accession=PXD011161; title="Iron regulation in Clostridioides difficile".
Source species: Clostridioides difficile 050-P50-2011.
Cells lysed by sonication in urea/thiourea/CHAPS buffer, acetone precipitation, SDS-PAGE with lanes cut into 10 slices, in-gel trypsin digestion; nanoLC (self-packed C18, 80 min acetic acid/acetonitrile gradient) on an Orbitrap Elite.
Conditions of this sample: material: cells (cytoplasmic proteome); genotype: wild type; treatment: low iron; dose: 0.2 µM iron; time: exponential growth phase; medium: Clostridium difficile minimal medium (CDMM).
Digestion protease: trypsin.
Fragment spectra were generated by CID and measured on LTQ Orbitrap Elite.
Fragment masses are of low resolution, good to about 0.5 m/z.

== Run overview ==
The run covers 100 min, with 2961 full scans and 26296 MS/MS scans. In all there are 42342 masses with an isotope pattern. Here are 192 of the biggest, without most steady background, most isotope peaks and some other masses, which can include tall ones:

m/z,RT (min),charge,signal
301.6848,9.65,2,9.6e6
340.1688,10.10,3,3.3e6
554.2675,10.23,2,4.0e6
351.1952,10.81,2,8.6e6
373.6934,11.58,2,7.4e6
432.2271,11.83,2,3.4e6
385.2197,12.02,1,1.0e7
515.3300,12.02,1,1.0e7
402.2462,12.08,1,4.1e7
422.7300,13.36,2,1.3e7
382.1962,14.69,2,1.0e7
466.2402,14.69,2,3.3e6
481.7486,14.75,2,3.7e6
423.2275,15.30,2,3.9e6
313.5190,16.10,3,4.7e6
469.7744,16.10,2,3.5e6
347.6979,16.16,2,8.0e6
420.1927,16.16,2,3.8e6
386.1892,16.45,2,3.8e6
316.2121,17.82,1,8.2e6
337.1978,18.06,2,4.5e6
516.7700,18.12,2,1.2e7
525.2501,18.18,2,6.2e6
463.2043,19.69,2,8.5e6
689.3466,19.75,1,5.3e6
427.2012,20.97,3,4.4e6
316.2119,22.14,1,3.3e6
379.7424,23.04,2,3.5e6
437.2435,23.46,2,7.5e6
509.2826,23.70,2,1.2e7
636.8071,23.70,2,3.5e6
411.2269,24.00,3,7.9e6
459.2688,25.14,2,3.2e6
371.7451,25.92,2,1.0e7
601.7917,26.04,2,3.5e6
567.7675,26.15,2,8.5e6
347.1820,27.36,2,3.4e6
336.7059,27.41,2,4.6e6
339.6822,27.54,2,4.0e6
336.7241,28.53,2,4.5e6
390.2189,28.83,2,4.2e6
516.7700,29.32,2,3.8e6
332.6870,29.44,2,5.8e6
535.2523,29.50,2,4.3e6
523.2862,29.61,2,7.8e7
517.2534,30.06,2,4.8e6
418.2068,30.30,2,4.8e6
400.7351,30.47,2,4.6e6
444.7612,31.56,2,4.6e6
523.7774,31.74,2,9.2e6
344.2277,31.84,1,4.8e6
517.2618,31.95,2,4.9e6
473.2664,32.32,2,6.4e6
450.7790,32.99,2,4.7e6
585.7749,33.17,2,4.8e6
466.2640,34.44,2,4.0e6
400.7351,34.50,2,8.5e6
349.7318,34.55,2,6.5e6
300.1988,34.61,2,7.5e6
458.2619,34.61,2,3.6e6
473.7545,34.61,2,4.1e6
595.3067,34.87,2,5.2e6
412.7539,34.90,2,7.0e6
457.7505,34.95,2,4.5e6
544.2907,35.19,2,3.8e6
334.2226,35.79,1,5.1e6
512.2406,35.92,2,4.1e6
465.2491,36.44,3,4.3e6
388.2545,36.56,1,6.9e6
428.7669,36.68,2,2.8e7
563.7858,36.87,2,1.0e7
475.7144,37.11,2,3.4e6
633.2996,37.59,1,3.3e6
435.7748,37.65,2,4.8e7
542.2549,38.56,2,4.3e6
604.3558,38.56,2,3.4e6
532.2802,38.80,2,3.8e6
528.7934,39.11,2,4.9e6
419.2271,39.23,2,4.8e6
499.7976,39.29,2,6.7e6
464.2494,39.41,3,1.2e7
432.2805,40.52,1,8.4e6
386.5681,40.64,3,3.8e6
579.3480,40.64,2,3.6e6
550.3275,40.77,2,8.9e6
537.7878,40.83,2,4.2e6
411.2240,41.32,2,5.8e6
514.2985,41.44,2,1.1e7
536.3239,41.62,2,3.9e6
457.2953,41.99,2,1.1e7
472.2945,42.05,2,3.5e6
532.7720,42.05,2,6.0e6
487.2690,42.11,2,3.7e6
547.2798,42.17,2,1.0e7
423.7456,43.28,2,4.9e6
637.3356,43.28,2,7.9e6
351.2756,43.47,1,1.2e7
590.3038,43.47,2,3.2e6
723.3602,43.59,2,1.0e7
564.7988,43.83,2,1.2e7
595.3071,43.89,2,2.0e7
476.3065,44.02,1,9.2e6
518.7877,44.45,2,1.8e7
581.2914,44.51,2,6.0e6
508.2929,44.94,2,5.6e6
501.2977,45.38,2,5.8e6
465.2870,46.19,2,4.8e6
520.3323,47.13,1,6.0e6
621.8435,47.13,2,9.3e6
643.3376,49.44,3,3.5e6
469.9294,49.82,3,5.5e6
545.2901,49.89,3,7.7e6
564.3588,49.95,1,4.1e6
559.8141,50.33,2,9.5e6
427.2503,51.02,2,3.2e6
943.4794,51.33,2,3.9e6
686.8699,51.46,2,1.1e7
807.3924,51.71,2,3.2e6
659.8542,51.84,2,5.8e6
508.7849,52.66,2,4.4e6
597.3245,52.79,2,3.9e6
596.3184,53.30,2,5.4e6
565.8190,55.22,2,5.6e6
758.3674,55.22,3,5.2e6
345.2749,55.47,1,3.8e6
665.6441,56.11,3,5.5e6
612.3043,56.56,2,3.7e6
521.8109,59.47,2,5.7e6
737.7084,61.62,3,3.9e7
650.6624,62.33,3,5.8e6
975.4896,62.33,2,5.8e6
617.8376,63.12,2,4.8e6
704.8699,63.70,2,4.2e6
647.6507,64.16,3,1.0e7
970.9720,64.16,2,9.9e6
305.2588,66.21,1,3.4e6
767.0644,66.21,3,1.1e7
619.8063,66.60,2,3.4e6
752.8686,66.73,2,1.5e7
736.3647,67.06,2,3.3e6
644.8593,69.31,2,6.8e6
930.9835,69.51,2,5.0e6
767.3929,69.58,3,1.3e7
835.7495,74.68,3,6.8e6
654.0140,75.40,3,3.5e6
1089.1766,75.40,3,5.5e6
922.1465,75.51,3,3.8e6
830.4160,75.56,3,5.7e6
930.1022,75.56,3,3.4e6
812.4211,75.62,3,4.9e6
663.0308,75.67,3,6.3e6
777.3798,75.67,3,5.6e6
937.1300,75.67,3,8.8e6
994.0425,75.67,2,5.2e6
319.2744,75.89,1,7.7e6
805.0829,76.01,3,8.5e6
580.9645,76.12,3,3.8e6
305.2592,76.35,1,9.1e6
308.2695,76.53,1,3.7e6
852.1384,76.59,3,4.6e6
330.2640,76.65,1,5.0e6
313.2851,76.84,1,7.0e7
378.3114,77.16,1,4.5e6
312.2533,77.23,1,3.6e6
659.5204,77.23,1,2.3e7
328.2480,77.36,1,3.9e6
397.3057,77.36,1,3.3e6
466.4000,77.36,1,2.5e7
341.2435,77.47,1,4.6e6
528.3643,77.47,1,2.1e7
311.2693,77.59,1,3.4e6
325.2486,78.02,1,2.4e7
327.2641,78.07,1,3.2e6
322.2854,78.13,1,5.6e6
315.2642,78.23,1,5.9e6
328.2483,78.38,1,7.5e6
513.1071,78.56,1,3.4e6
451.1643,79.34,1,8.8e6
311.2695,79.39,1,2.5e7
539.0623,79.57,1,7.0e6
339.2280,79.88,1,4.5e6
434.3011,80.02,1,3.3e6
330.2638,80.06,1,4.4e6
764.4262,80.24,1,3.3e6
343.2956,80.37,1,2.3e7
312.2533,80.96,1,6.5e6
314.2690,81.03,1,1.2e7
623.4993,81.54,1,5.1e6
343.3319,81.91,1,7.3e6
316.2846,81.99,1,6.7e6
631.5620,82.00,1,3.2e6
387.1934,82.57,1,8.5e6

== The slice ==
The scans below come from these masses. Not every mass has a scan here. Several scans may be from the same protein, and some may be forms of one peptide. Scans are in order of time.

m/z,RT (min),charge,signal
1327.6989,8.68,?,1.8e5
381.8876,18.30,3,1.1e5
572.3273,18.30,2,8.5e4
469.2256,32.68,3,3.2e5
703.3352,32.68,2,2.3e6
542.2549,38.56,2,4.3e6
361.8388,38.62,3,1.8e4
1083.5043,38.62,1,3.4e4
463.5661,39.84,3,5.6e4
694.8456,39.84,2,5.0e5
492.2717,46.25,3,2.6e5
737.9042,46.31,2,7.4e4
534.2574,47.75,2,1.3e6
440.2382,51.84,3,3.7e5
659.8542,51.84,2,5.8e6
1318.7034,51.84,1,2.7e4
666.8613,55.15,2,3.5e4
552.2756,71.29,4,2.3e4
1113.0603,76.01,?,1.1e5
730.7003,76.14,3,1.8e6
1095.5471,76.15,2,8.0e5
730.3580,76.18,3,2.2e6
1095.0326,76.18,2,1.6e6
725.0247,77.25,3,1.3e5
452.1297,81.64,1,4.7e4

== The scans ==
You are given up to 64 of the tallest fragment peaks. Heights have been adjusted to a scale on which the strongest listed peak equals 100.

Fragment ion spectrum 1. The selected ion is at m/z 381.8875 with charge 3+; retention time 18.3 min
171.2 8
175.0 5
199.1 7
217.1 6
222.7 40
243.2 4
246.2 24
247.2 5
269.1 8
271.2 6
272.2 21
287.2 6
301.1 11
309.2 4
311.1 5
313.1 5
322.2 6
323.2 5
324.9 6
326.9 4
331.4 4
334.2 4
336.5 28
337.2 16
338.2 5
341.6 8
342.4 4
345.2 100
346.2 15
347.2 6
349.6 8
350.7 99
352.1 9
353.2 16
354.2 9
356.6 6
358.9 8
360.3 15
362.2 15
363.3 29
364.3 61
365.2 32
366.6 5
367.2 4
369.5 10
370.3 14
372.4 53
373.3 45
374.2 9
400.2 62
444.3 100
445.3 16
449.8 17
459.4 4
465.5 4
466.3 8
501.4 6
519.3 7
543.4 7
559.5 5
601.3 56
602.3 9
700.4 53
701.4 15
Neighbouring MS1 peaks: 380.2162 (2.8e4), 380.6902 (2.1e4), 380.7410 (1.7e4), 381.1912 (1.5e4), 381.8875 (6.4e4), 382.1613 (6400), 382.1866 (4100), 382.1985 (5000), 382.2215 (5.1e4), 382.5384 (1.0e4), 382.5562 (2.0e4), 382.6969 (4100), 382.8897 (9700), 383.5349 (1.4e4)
Possible sequences: {"AAKDSGAVVVAR": 0.99}
From: DNA-directed RNA polymerase subunit beta (rpoB, Q18CF1)
Peak identities: y4 (444.3), y3 (345.2), b8²⁺ (350.7), b9²⁺ (400.2), b7 (601.3), b8 (700.4), y4²⁺ (222.7), y7²⁺ (336.5), y2 (246.2), y5²⁺ (272.2), b10²⁺ (449.8), b8 M+1 (701.4), b7²⁺ (301.1), b7 M+1 (602.3), y5 (543.4), b3 (271.2), y10²⁺ (501.4), a3 (243.2)

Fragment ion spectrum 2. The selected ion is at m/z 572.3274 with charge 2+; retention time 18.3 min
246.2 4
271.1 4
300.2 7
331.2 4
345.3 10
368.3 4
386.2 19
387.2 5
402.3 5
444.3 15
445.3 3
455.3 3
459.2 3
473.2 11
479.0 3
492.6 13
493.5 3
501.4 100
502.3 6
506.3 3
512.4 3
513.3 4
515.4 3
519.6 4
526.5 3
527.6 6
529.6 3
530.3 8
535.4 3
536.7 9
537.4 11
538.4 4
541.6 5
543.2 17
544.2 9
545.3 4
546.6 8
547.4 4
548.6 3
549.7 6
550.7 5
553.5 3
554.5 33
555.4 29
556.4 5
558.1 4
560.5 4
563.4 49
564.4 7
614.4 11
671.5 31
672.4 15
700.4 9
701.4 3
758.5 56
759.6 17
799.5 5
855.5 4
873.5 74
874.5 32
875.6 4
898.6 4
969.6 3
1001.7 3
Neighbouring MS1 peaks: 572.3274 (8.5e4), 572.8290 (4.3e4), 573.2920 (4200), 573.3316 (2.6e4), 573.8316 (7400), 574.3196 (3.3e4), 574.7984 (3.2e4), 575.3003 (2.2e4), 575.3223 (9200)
Same neutral mass as scan 1, in a different charge state and at about the same time. Shared peaks include that scan's b3, b8, y2, y3, y4, y5 and y10²⁺.
Possible sequences: {"AAKDSGAVVVAR": 0.99}
From: DNA-directed RNA polymerase subunit beta (rpoB, Q18CF1)
Peak identities: y10²⁺ (501.4), y9 (873.5), y8 (758.5), prec-H2O²⁺ (563.4), y9 M+1 (874.5), y7 (671.5), b4 (386.2), y5 (543.2), y8 M+1 (759.6), y4 (444.3), y7 M+1 (672.4), y10-H2O²⁺ (492.6), b5 (473.2), y6 (614.4), y3 (345.3), b8 (700.4), b6 (530.3), b9 (799.5), b4 M+1 (387.2), y2 (246.2), b4-H2O (368.3), b6-NH3 (513.3), y9-H2O (855.5), b3 (271.1), b10 (898.6), b8 M+1 (701.4), b5-H2O (455.3), b11 (969.6)

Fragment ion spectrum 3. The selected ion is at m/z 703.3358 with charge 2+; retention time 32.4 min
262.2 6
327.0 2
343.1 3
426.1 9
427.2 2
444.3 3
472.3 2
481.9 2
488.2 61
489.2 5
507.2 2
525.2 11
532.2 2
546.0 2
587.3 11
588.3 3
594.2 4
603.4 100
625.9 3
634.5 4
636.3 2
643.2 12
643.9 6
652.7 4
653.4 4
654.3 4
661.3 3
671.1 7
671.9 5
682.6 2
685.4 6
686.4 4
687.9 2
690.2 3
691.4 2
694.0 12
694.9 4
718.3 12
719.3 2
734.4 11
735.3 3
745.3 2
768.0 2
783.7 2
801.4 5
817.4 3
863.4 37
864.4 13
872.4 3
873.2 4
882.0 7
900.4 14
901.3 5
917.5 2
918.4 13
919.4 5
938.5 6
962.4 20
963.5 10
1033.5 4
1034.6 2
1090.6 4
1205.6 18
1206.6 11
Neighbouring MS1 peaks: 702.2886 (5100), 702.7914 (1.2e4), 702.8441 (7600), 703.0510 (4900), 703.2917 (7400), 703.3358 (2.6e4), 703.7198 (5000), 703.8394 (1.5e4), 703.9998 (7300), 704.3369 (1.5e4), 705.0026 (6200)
Possible sequences: {"TVN[Deamidated]GAVEM[Oxidation]VPESR": 0.98}
From: DNA-directed RNA polymerase subunit beta (rpoB, Q18CF1)
Peak identities: y11²⁺ (603.4), y4 (488.2), y7 (863.4), y8 (962.4), y11 (1205.6), b9-H2O (900.4), b9 (918.4), y7 M+1 (864.4), prec-H2O²⁺ (694.0), y11 M+1 (1206.6), y6 (734.4), y5 (587.3), b6-H2O (525.2), y8 M+1 (963.5), b5-H2O (426.1), y2 (262.2), y4 M+1 (489.2), b9 M+1 (919.4), b8-H2O (801.4), y9 (1033.5), b7-H2O (654.3), y10 (1090.6), y5 M+1 (588.3), b5 (444.3), y6 M+1 (735.3), y8²⁺ (481.9), y9 M+1 (1034.6)

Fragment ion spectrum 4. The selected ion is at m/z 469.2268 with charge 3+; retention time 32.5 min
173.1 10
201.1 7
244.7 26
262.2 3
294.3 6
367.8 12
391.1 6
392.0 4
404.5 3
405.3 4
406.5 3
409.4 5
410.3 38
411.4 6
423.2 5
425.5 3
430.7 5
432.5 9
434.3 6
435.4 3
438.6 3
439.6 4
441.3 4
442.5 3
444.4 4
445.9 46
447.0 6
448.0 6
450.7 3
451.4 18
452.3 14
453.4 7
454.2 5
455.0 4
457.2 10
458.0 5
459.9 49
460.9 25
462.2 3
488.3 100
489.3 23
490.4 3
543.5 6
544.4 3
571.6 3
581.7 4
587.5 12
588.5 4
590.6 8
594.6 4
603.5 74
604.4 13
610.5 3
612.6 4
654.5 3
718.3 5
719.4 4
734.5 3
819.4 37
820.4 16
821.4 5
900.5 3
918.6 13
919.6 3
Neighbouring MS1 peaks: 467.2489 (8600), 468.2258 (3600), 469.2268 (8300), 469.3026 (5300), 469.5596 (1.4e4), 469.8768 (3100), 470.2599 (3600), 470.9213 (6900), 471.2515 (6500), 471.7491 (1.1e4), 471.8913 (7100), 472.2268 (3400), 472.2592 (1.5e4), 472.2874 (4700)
The same neutral mass as scan 3, at another charge and at about the same time. Recurring here: that scan's b9, y2, y4, y5, y6 and y11²⁺.
Possible sequences: {"TVN[Deamidated]GAVEM[Oxidation]VPESR": 0.95}
From: DNA-directed RNA polymerase subunit beta (rpoB, Q18CF1)
Peak identities: y4 (488.3), y11²⁺ (603.5), b9²⁺ (459.9), b8²⁺ (410.3), b8 (819.4), y4²⁺ (244.7), y4 M+1 (489.3), b8 M+1 (820.4), b9 (918.6), y5 (587.5), y6²⁺ (367.8), a2 (173.1), y7²⁺ (432.5), b2 (201.1), b6 (543.5), y5 M+1 (588.5), b9 M+1 (919.6), y6 (734.5), y2 (262.2), b6 M+1 (544.4)

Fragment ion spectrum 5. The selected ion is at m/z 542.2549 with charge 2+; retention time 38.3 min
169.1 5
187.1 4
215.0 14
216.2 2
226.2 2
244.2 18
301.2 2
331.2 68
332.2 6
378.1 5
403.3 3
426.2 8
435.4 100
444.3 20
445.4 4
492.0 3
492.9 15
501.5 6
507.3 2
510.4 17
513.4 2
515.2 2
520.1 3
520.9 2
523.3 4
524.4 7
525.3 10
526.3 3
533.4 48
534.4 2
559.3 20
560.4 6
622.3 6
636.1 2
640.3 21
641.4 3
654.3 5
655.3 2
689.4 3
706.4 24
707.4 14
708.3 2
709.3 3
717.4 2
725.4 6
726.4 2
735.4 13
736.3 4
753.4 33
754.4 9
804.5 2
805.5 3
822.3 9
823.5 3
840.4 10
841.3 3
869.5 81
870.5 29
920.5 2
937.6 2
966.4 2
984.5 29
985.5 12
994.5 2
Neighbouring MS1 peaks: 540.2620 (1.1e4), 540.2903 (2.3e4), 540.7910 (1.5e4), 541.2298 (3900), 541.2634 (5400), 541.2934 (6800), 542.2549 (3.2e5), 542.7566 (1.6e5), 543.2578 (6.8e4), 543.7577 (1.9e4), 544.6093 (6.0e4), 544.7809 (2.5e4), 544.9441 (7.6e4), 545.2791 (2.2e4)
Possible sequences: {"VDYM[Oxidation]DISPK": 0.99}
From: DNA-directed RNA polymerase subunit beta (rpoB, Q18CF1)
Peak identities: y7²⁺ (435.4), y7 (869.5), y3 (331.2), prec-H2O²⁺ (533.4), b6 (753.4), y8 (984.5), y7 M+1 (870.5), y6 (706.4), b5 (640.3), y5 (559.3), y4 (444.3), y2 (244.2), y8²⁺ (492.9), y6 M+1 (707.4), b2 (215.0), b6-H2O (735.4), y8 M+1 (985.5), b4 (525.3), b7 (840.4), b6 M+1 (754.4), b7-H2O (822.3), y7-H2O²⁺ or y4-H2O (426.2), y5 M+1 (560.4), b5-H2O (622.3), a6 (725.4), b3 (378.1), a2 (187.1), y4 M+1 (445.4), b6-H2O M+1 (736.3), b4 M+1 (526.3), b7-H2O M+1 (823.5), b7 M+1 (841.3), b5 M+1 (641.4), y6-NH3 (689.4), y8-H2O (966.4), y2-H2O (226.2), b4-H2O (507.3)

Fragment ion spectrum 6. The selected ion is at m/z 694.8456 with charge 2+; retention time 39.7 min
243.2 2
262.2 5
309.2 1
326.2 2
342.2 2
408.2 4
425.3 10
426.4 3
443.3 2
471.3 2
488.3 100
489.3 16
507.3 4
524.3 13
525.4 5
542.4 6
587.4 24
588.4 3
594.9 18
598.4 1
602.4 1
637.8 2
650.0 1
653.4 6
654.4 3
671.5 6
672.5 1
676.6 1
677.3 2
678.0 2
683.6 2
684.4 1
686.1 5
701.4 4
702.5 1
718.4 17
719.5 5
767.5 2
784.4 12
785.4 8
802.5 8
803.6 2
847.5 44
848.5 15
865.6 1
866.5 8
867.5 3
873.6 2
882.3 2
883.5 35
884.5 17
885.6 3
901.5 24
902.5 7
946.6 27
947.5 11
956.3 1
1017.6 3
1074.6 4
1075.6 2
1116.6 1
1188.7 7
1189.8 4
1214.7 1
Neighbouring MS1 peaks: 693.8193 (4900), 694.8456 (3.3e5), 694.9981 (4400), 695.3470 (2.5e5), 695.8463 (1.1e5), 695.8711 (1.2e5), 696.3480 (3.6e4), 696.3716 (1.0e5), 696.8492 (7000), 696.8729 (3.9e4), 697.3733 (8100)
Against scan 3, this peptide measures about 16.98 Da lighter. Recurring here: scan 3's y2, y4 and y5. Moved by the same mass, divided by the ion's charge: scan 3's b9 to 901.5, y11 to 1188.7, y11²⁺ to 594.9.
Possible sequences: {"TVNGAVEMVPESR": 0.99}
From: DNA-directed RNA polymerase subunit beta (rpoB, Q18CF1)
Peak identities: y4 (488.3), y7 (847.5), b9-H2O (883.5), y8 (946.6), y5 (587.4), b9 (901.5), y11²⁺ (594.9), y6 (718.4), y4 M+1 (489.3), y7 M+1 (848.5), b6-H2O (524.3), b8-H2O (784.4), y8 M+1 (947.5), b5-H2O (425.3), b8 (802.5), y11 (1188.7), b9 M+1 (902.5), b7-H2O (653.4), b7 (671.5), b6 (542.4), y6 M+1 (719.5), y2 (262.2), y10 (1074.6), y6-NH3 (701.4), y11 M+1 (1189.8), y5 M+1 (588.4), y9 (1017.6), y10 M+1 (1075.6), b8 M+1 (803.6), b5 (443.3), y6-NH3 M+1 (702.5), b7 M+1 (672.5)

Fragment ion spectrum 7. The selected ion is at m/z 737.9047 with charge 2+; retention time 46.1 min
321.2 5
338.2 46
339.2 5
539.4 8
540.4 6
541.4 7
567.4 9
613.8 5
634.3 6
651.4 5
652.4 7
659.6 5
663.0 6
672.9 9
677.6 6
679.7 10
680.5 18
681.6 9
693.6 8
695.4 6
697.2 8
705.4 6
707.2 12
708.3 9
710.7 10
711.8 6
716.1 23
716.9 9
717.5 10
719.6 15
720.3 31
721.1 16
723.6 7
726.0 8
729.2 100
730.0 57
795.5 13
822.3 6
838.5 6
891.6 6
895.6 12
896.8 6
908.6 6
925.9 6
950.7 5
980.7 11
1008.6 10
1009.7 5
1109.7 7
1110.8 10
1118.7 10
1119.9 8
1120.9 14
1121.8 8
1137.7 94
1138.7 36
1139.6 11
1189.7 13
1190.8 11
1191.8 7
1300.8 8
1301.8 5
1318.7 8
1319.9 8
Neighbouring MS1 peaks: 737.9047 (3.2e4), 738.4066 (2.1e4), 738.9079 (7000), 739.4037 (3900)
Possible sequences: {"REAPIIGTGIEYR": 0.99}
From: DNA-directed RNA polymerase subunit beta (rpoB, Q18CF1)
Peak identities: prec-H2O²⁺ (729.2), b11 (1137.7), y2 (338.2), b11 M+1 (1138.7), b6 (680.5), y11 (1189.7), y7 (795.5), b9 (895.6), y11 M+1 (1190.8), y10 (1118.7), b10 (1008.6), b6 M+1 (681.6), b5 (567.4), a5 (539.4), y12 M+1 (1319.9), y12 (1318.7), a11 (1109.7), a6 (652.4), y8 (908.6), b8 (838.5), y2-NH3 (321.2), b10 M+1 (1009.7)

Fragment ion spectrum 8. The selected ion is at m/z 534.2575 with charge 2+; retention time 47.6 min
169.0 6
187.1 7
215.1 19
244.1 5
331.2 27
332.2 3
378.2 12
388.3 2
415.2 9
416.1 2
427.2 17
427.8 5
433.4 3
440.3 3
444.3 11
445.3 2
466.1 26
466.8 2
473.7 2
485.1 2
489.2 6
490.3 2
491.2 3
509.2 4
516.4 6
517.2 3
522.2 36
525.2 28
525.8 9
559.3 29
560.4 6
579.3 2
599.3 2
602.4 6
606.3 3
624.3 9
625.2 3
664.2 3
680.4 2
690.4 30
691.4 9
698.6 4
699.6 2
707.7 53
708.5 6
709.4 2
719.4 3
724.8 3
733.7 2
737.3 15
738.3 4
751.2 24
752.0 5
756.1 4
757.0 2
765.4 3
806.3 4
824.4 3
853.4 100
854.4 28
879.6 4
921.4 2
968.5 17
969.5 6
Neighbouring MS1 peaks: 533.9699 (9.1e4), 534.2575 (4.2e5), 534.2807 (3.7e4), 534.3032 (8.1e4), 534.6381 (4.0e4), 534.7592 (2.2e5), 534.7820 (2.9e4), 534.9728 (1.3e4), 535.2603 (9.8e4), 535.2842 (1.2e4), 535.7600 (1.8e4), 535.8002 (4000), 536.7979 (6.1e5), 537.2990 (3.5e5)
Compared with scan 5, the neutral mass is about 15.99 Da lighter. The peaks in common include that scan's b2, b3, y2, y3, y4 and y5. Shifted by that mass: scan 5's b4 to 509.2, b5 to 624.3, b6 to 737.3, b7 to 824.4, y6 to 690.4.
Possible sequences: {"VDYMDISPK": 0.99}
From: DNA-directed RNA polymerase subunit beta (rpoB, Q18CF1)
Peak identities: y7 (853.4), y6 (690.4), y5 (559.3), prec-H2O²⁺ (525.2), y7 M+1 (854.4), y3 (331.2), b2 (215.1), y8 (968.5), y7²⁺ or y4-NH3 (427.2), b6 (737.3), b3 (378.2), y4 (444.3), b5 (624.3), y6 M+1 (691.4), a2 (187.1), y5 M+1 (560.4), y8 M+1 (969.5), y2 (244.1), b6 M+1 (738.3), b4 (509.2), b7-H2O (806.3), b5-H2O (606.3), b7 (824.4), b4-H2O (491.2), b5 M+1 (625.2), y4 M+1 (445.3), b8 (921.4)

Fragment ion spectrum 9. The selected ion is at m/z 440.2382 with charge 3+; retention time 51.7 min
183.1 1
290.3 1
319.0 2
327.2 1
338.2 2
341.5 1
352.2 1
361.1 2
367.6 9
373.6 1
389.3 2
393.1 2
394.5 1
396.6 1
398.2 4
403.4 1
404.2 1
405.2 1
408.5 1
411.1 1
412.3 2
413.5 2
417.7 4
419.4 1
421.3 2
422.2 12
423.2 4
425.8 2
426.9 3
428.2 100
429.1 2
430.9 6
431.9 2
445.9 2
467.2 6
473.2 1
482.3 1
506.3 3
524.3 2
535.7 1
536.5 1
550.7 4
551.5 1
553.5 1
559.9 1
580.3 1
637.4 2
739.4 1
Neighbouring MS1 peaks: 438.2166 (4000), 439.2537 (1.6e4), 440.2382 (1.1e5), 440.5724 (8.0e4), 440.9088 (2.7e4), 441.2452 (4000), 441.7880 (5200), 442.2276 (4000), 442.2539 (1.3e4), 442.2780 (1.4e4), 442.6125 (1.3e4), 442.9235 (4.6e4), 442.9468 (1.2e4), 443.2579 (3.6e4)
Possible sequences: {"EAPIIGTGIEYR": 0.90}
From: DNA-directed RNA polymerase subunit beta (rpoB, Q18CF1)
Peak identities: y3 (467.2), b9-H2O²⁺ (417.7), y7²⁺ (398.2), b9²⁺ (426.9), b5-H2O (506.3)

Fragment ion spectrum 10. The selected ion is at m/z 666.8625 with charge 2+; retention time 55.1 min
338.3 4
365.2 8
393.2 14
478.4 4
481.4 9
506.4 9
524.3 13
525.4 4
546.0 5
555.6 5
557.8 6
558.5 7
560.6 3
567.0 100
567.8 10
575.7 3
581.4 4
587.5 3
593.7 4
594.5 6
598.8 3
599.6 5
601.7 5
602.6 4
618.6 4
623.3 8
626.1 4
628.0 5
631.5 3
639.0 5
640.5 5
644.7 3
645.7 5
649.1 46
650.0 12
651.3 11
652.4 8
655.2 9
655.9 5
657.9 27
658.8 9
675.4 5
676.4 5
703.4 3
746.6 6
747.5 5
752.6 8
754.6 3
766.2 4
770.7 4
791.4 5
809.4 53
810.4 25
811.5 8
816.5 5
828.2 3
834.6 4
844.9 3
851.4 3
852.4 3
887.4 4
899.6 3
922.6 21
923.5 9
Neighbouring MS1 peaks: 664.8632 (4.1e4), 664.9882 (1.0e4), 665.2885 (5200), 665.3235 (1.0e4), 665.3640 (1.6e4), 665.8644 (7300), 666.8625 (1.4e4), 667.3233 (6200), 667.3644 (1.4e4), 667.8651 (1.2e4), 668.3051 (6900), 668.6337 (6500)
Possible sequences: {"EAPIIGTGIE[Methyl]YR": 0.90}
From: DNA-directed RNA polymerase subunit beta (rpoB, Q18CF1)
Peak identities: y10²⁺ (567.0), y7 (809.4), prec-H2O²⁺ (657.9), y7 M+1 (810.4), y8 (922.6), b4-H2O (393.2), b5 (524.3), y5 (651.3), y8 M+1 (923.5), b5-H2O (506.4), y3 (481.4), y6 (752.6), y4 (594.5), y7-H2O (791.4), b6 (581.4), y2 (338.3), b5 M+1 (525.4)

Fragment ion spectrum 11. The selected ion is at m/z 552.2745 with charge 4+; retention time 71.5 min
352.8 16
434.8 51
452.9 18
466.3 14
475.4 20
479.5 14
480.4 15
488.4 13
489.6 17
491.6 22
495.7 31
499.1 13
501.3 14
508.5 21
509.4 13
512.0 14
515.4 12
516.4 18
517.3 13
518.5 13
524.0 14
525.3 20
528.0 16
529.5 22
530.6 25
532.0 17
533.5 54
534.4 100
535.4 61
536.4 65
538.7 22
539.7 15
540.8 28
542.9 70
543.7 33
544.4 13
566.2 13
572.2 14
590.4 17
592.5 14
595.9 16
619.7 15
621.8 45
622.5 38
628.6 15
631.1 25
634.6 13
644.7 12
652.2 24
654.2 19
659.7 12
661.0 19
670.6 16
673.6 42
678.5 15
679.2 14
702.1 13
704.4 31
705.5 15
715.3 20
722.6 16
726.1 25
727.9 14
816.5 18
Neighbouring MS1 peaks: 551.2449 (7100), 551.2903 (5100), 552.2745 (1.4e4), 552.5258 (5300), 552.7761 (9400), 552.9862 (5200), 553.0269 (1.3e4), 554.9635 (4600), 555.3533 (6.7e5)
Possible sequences: {"QVVSVATAM[Oxidation]IPFLENDDANR": 0.90}
From: DNA-directed RNA polymerase subunit beta (rpoB, Q18CF1)
Peak identities: y6 (704.4), b12²⁺ (631.1), y12²⁺ (726.1), y4 (475.4), y5 (590.4), y10²⁺ (595.9), y6 M+1 (705.5)

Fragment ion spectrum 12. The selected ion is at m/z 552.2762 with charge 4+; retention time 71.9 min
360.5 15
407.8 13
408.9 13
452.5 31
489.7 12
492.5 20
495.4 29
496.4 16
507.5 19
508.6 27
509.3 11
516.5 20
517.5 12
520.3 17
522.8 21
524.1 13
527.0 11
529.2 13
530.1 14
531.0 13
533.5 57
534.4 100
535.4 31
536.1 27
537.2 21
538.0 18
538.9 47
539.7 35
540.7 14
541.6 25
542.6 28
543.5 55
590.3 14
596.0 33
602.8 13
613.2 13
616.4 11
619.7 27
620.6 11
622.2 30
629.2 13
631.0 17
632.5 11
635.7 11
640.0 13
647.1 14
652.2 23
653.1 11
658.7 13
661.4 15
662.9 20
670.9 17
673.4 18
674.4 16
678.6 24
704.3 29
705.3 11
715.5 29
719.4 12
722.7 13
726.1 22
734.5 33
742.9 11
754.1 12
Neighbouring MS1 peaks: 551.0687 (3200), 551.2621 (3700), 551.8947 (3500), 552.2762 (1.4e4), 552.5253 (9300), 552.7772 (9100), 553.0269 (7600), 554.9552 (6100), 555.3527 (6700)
Same precursor as scan 11 and at about the same time. Recurring here: scan 11's b12²⁺, y5, y6, y10²⁺ and y12²⁺.
Possible sequences: {"QVVSVATAM[Oxidation]IPFLENDDANR": 0.90}
From: DNA-directed RNA polymerase subunit beta (rpoB, Q18CF1)
Peak identities: y10²⁺ (596.0), y6 (704.3), y12²⁺ (726.1), b12²⁺ (631.0), y5 (590.3), y6 M+1 (705.3)

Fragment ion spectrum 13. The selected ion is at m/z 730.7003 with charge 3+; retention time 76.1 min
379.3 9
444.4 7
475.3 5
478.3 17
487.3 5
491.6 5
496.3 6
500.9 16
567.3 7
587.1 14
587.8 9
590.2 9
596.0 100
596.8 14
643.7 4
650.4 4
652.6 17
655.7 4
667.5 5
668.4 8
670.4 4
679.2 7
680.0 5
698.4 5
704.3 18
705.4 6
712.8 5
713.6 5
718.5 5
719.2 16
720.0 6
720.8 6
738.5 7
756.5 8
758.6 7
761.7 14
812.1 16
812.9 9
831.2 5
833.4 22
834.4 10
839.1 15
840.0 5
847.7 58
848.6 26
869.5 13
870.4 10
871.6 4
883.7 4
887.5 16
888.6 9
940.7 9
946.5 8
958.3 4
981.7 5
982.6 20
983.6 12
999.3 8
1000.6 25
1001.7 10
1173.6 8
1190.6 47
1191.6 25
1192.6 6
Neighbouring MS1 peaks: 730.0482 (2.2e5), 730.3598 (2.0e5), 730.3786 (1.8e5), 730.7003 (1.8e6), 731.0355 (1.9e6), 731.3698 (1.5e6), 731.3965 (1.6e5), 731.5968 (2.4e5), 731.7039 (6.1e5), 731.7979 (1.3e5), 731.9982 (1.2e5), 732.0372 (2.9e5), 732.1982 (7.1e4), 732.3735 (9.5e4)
Compared with scan 11, the neutral mass is about 15.99 Da lighter. The peaks in common include scan 11's y4, y5, y6 and y10²⁺.
Possible sequences: {"QVVSVATAMIPFLENDDANR": 0.99}
From: DNA-directed RNA polymerase subunit beta (rpoB, Q18CF1)
Peak identities: y10²⁺ (596.0), y10 (1190.6), y10 M+1 (1191.6), b10 (1000.6), y7 (833.4), y6 (704.3), y11²⁺ (652.6), b9 (887.5), b10²⁺ (500.9), b9-H2O (869.5), b10 M+1 (1001.7), y7 M+1 (834.4), b9 M+1 (888.6), y5 (590.2), b8 (756.5), b7-NH3 (668.4), y8 (946.5), b8-H2O (738.5), b5-NH3 (496.3), y6 M+1 (705.4), b7-H2O (667.5), y4 (475.3)

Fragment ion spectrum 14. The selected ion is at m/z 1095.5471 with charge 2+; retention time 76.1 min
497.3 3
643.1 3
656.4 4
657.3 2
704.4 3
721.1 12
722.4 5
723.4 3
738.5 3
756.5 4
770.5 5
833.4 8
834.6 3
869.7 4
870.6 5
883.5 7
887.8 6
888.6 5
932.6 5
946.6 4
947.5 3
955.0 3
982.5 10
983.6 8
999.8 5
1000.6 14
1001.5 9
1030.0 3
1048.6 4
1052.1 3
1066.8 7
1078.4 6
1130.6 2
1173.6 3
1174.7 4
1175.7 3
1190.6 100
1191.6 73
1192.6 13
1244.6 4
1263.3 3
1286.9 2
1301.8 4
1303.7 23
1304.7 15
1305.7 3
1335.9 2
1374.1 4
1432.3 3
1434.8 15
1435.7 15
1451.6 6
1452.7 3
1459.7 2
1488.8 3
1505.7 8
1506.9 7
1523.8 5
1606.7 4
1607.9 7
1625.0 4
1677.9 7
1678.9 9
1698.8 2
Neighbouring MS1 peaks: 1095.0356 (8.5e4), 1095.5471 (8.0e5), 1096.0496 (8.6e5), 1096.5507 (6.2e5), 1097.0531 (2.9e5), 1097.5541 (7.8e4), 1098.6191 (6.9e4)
The same neutral mass as scan 13, in a different charge state and at about the same time. Recurring here: scan 13's b8, b10, y6, y7, y8 and y10.
Possible sequences: {"QVVSVATAMIPFLENDDANR": 0.99}
From: DNA-directed RNA polymerase subunit beta (rpoB, Q18CF1)
Peak identities: y10 (1190.6), y10 M+1 (1191.6), y11 (1303.7), y12 (1434.8), y11 M+1 (1304.7), y12 M+1 (1435.7), b10 (1000.6), b10 M+1 (1001.5), y7 (833.4), y13 (1505.7), y15 (1677.9), b9-NH3 (870.6), y17²⁺ (932.6), y14 (1606.7), y8 (946.6), b8 (756.5), b12 (1244.6), y7 M+1 (834.6), y6 (704.4), y10-NH3 (1173.6), y13-NH3 (1488.8), b8-H2O (738.5), y8 M+1 (947.5)

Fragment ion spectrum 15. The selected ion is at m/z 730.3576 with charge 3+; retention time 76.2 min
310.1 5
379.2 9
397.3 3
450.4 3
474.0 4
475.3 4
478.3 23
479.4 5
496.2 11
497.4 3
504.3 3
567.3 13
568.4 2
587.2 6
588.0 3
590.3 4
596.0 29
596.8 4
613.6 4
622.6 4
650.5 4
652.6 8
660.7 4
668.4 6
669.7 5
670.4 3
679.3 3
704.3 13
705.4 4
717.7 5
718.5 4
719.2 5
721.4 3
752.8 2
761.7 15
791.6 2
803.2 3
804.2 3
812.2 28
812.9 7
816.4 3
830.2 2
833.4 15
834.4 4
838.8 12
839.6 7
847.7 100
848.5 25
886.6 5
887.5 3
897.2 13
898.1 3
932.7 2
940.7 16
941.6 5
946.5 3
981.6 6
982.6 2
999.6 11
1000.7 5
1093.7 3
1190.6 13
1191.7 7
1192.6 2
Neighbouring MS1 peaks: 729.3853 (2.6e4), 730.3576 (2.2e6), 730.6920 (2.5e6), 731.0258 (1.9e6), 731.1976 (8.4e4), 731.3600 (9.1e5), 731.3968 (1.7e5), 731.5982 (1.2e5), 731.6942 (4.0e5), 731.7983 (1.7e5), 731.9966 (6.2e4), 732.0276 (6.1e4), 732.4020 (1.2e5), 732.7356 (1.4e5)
Relative to scan 11, this peptide measures about 17.02 Da lighter. The peaks in common include scan 11's y4, y5, y6 and y10²⁺.
Possible sequences: {"[Gln->pyro-Glu]-QVVSVATAM[Oxidation]IPFLENDDANR": 0.99}
From: DNA-directed RNA polymerase subunit beta (rpoB, Q18CF1)
Peak identities: y15²⁺ (847.7), y10²⁺ (596.0), y14²⁺ (812.2), b5-H2O (478.3), y17²⁺ (940.7), y13²⁺ (761.7), y7 (833.4), y6 (704.3), y10 (1190.6), b6 (567.3), y16²⁺ (897.2), y15-H2O²⁺ or y15-NH3²⁺ (838.8), b10 (999.6), b5 (496.2), b4-H2O (379.2), y10 M+1 (1191.7), b7 (668.4), b9 (886.6), b5-H2O M+1 (479.4), b3 (310.1), b10 M+1 (1000.7), y4 (475.3), y7 M+1 (834.4), y6 M+1 (705.4), y5 (590.3), b7-H2O (650.5), b4 (397.3), b5 M+1 (497.4), y8 (946.5), b8-H2O (721.4), b9 M+1 (887.5), y7-NH3 (816.4), b6 M+1 (568.4)

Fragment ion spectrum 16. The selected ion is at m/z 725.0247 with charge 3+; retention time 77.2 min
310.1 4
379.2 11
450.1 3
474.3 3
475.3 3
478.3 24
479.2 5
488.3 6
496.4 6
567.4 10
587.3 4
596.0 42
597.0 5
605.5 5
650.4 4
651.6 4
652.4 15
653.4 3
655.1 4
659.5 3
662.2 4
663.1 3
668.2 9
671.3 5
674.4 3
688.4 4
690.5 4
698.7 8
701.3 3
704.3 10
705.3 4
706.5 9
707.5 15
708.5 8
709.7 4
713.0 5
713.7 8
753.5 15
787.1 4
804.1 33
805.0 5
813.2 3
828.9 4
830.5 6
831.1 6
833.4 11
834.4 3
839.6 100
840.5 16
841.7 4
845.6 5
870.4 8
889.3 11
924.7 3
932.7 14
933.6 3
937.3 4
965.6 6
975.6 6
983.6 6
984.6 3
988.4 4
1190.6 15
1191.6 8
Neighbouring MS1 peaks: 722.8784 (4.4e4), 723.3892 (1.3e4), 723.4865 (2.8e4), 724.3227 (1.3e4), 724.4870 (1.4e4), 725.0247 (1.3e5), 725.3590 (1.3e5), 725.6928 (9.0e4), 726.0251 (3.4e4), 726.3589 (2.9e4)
Against scan 15, the neutral mass is about 16.00 Da lighter. Shared peaks include scan 15's b5, b6, y6, y7, y10 and y10²⁺. Shifted by that mass, divided by the ion's charge: that scan's b9 to 870.4, b10 to 983.6, y13²⁺ to 753.5, y14²⁺ to 804.1, y15²⁺ to 839.6.
Possible sequences: {"[Gln->pyro-Glu]-QVVSVATAMIPFLENDDANR": 0.99}
From: DNA-directed RNA polymerase subunit beta (rpoB, Q18CF1)
Peak identities: y15²⁺ (839.6), y10²⁺ (596.0), y14²⁺ (804.1), b5-H2O (478.3), y11²⁺ (652.4), y10 (1190.6), y13²⁺ (753.5), y17²⁺ (932.7), y16²⁺ (889.3), y7 (833.4), b4-H2O (379.2), b6 (567.4), y6 (704.3), b9 (870.4), y10 M+1 (1191.6), b5 (496.4), b10 (983.6), b5-H2O M+1 (479.2), b7-H2O (650.4), y6 M+1 (705.3), y7 M+1 (834.4), b10 M+1 (984.6)

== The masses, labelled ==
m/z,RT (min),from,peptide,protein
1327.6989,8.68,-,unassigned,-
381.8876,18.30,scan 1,AAKDSGAVVVAR,rpoB
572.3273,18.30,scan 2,AAKDSGAVVVAR,rpoB
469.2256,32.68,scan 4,TVN[Deamidated]GAVEM[Oxidation]VPESR,rpoB
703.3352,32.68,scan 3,TVN[Deamidated]GAVEM[Oxidation]VPESR,rpoB
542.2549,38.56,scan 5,VDYM[Oxidation]DISPK,rpoB
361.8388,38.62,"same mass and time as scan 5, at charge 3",VDYM[Oxidation]DISPK,rpoB
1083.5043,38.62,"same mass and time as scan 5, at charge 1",VDYM[Oxidation]DISPK,rpoB
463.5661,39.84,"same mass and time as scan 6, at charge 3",TVNGAVEMVPESR,rpoB
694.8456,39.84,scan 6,TVNGAVEMVPESR,rpoB
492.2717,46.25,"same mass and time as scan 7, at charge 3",REAPIIGTGIEYR,rpoB
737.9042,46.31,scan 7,REAPIIGTGIEYR,rpoB
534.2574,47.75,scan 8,VDYMDISPK,rpoB
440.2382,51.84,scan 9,EAPIIGTGIEYR,rpoB
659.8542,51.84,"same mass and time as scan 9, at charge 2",EAPIIGTGIEYR,rpoB
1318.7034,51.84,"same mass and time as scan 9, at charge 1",EAPIIGTGIEYR,rpoB
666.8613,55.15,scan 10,EAPIIGTGIE[Methyl]YR,rpoB
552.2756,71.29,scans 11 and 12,QVVSVATAM[Oxidation]IPFLENDDANR,rpoB
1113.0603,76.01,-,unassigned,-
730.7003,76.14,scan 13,QVVSVATAMIPFLENDDANR,rpoB
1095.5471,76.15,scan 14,QVVSVATAMIPFLENDDANR,rpoB
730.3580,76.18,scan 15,[Gln->pyro-Glu]-QVVSVATAM[Oxidation]IPFLENDDANR,rpoB
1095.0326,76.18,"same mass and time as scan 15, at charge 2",[Gln->pyro-Glu]-QVVSVATAM[Oxidation]IPFLENDDANR,rpoB
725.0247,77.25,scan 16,[Gln->pyro-Glu]-QVVSVATAMIPFLENDDANR,rpoB
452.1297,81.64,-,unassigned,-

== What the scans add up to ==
- Scans 1, 2, 3, 4, 5, 6, 7, 8, 9, 10, 11, 12, 13, 14, 15 and 16: 6 peptides of DNA-directed RNA polymerase subunit beta (rpoB, Q18CF1). These scans cover residues 616-657 and 674-698 of its 1238 residues.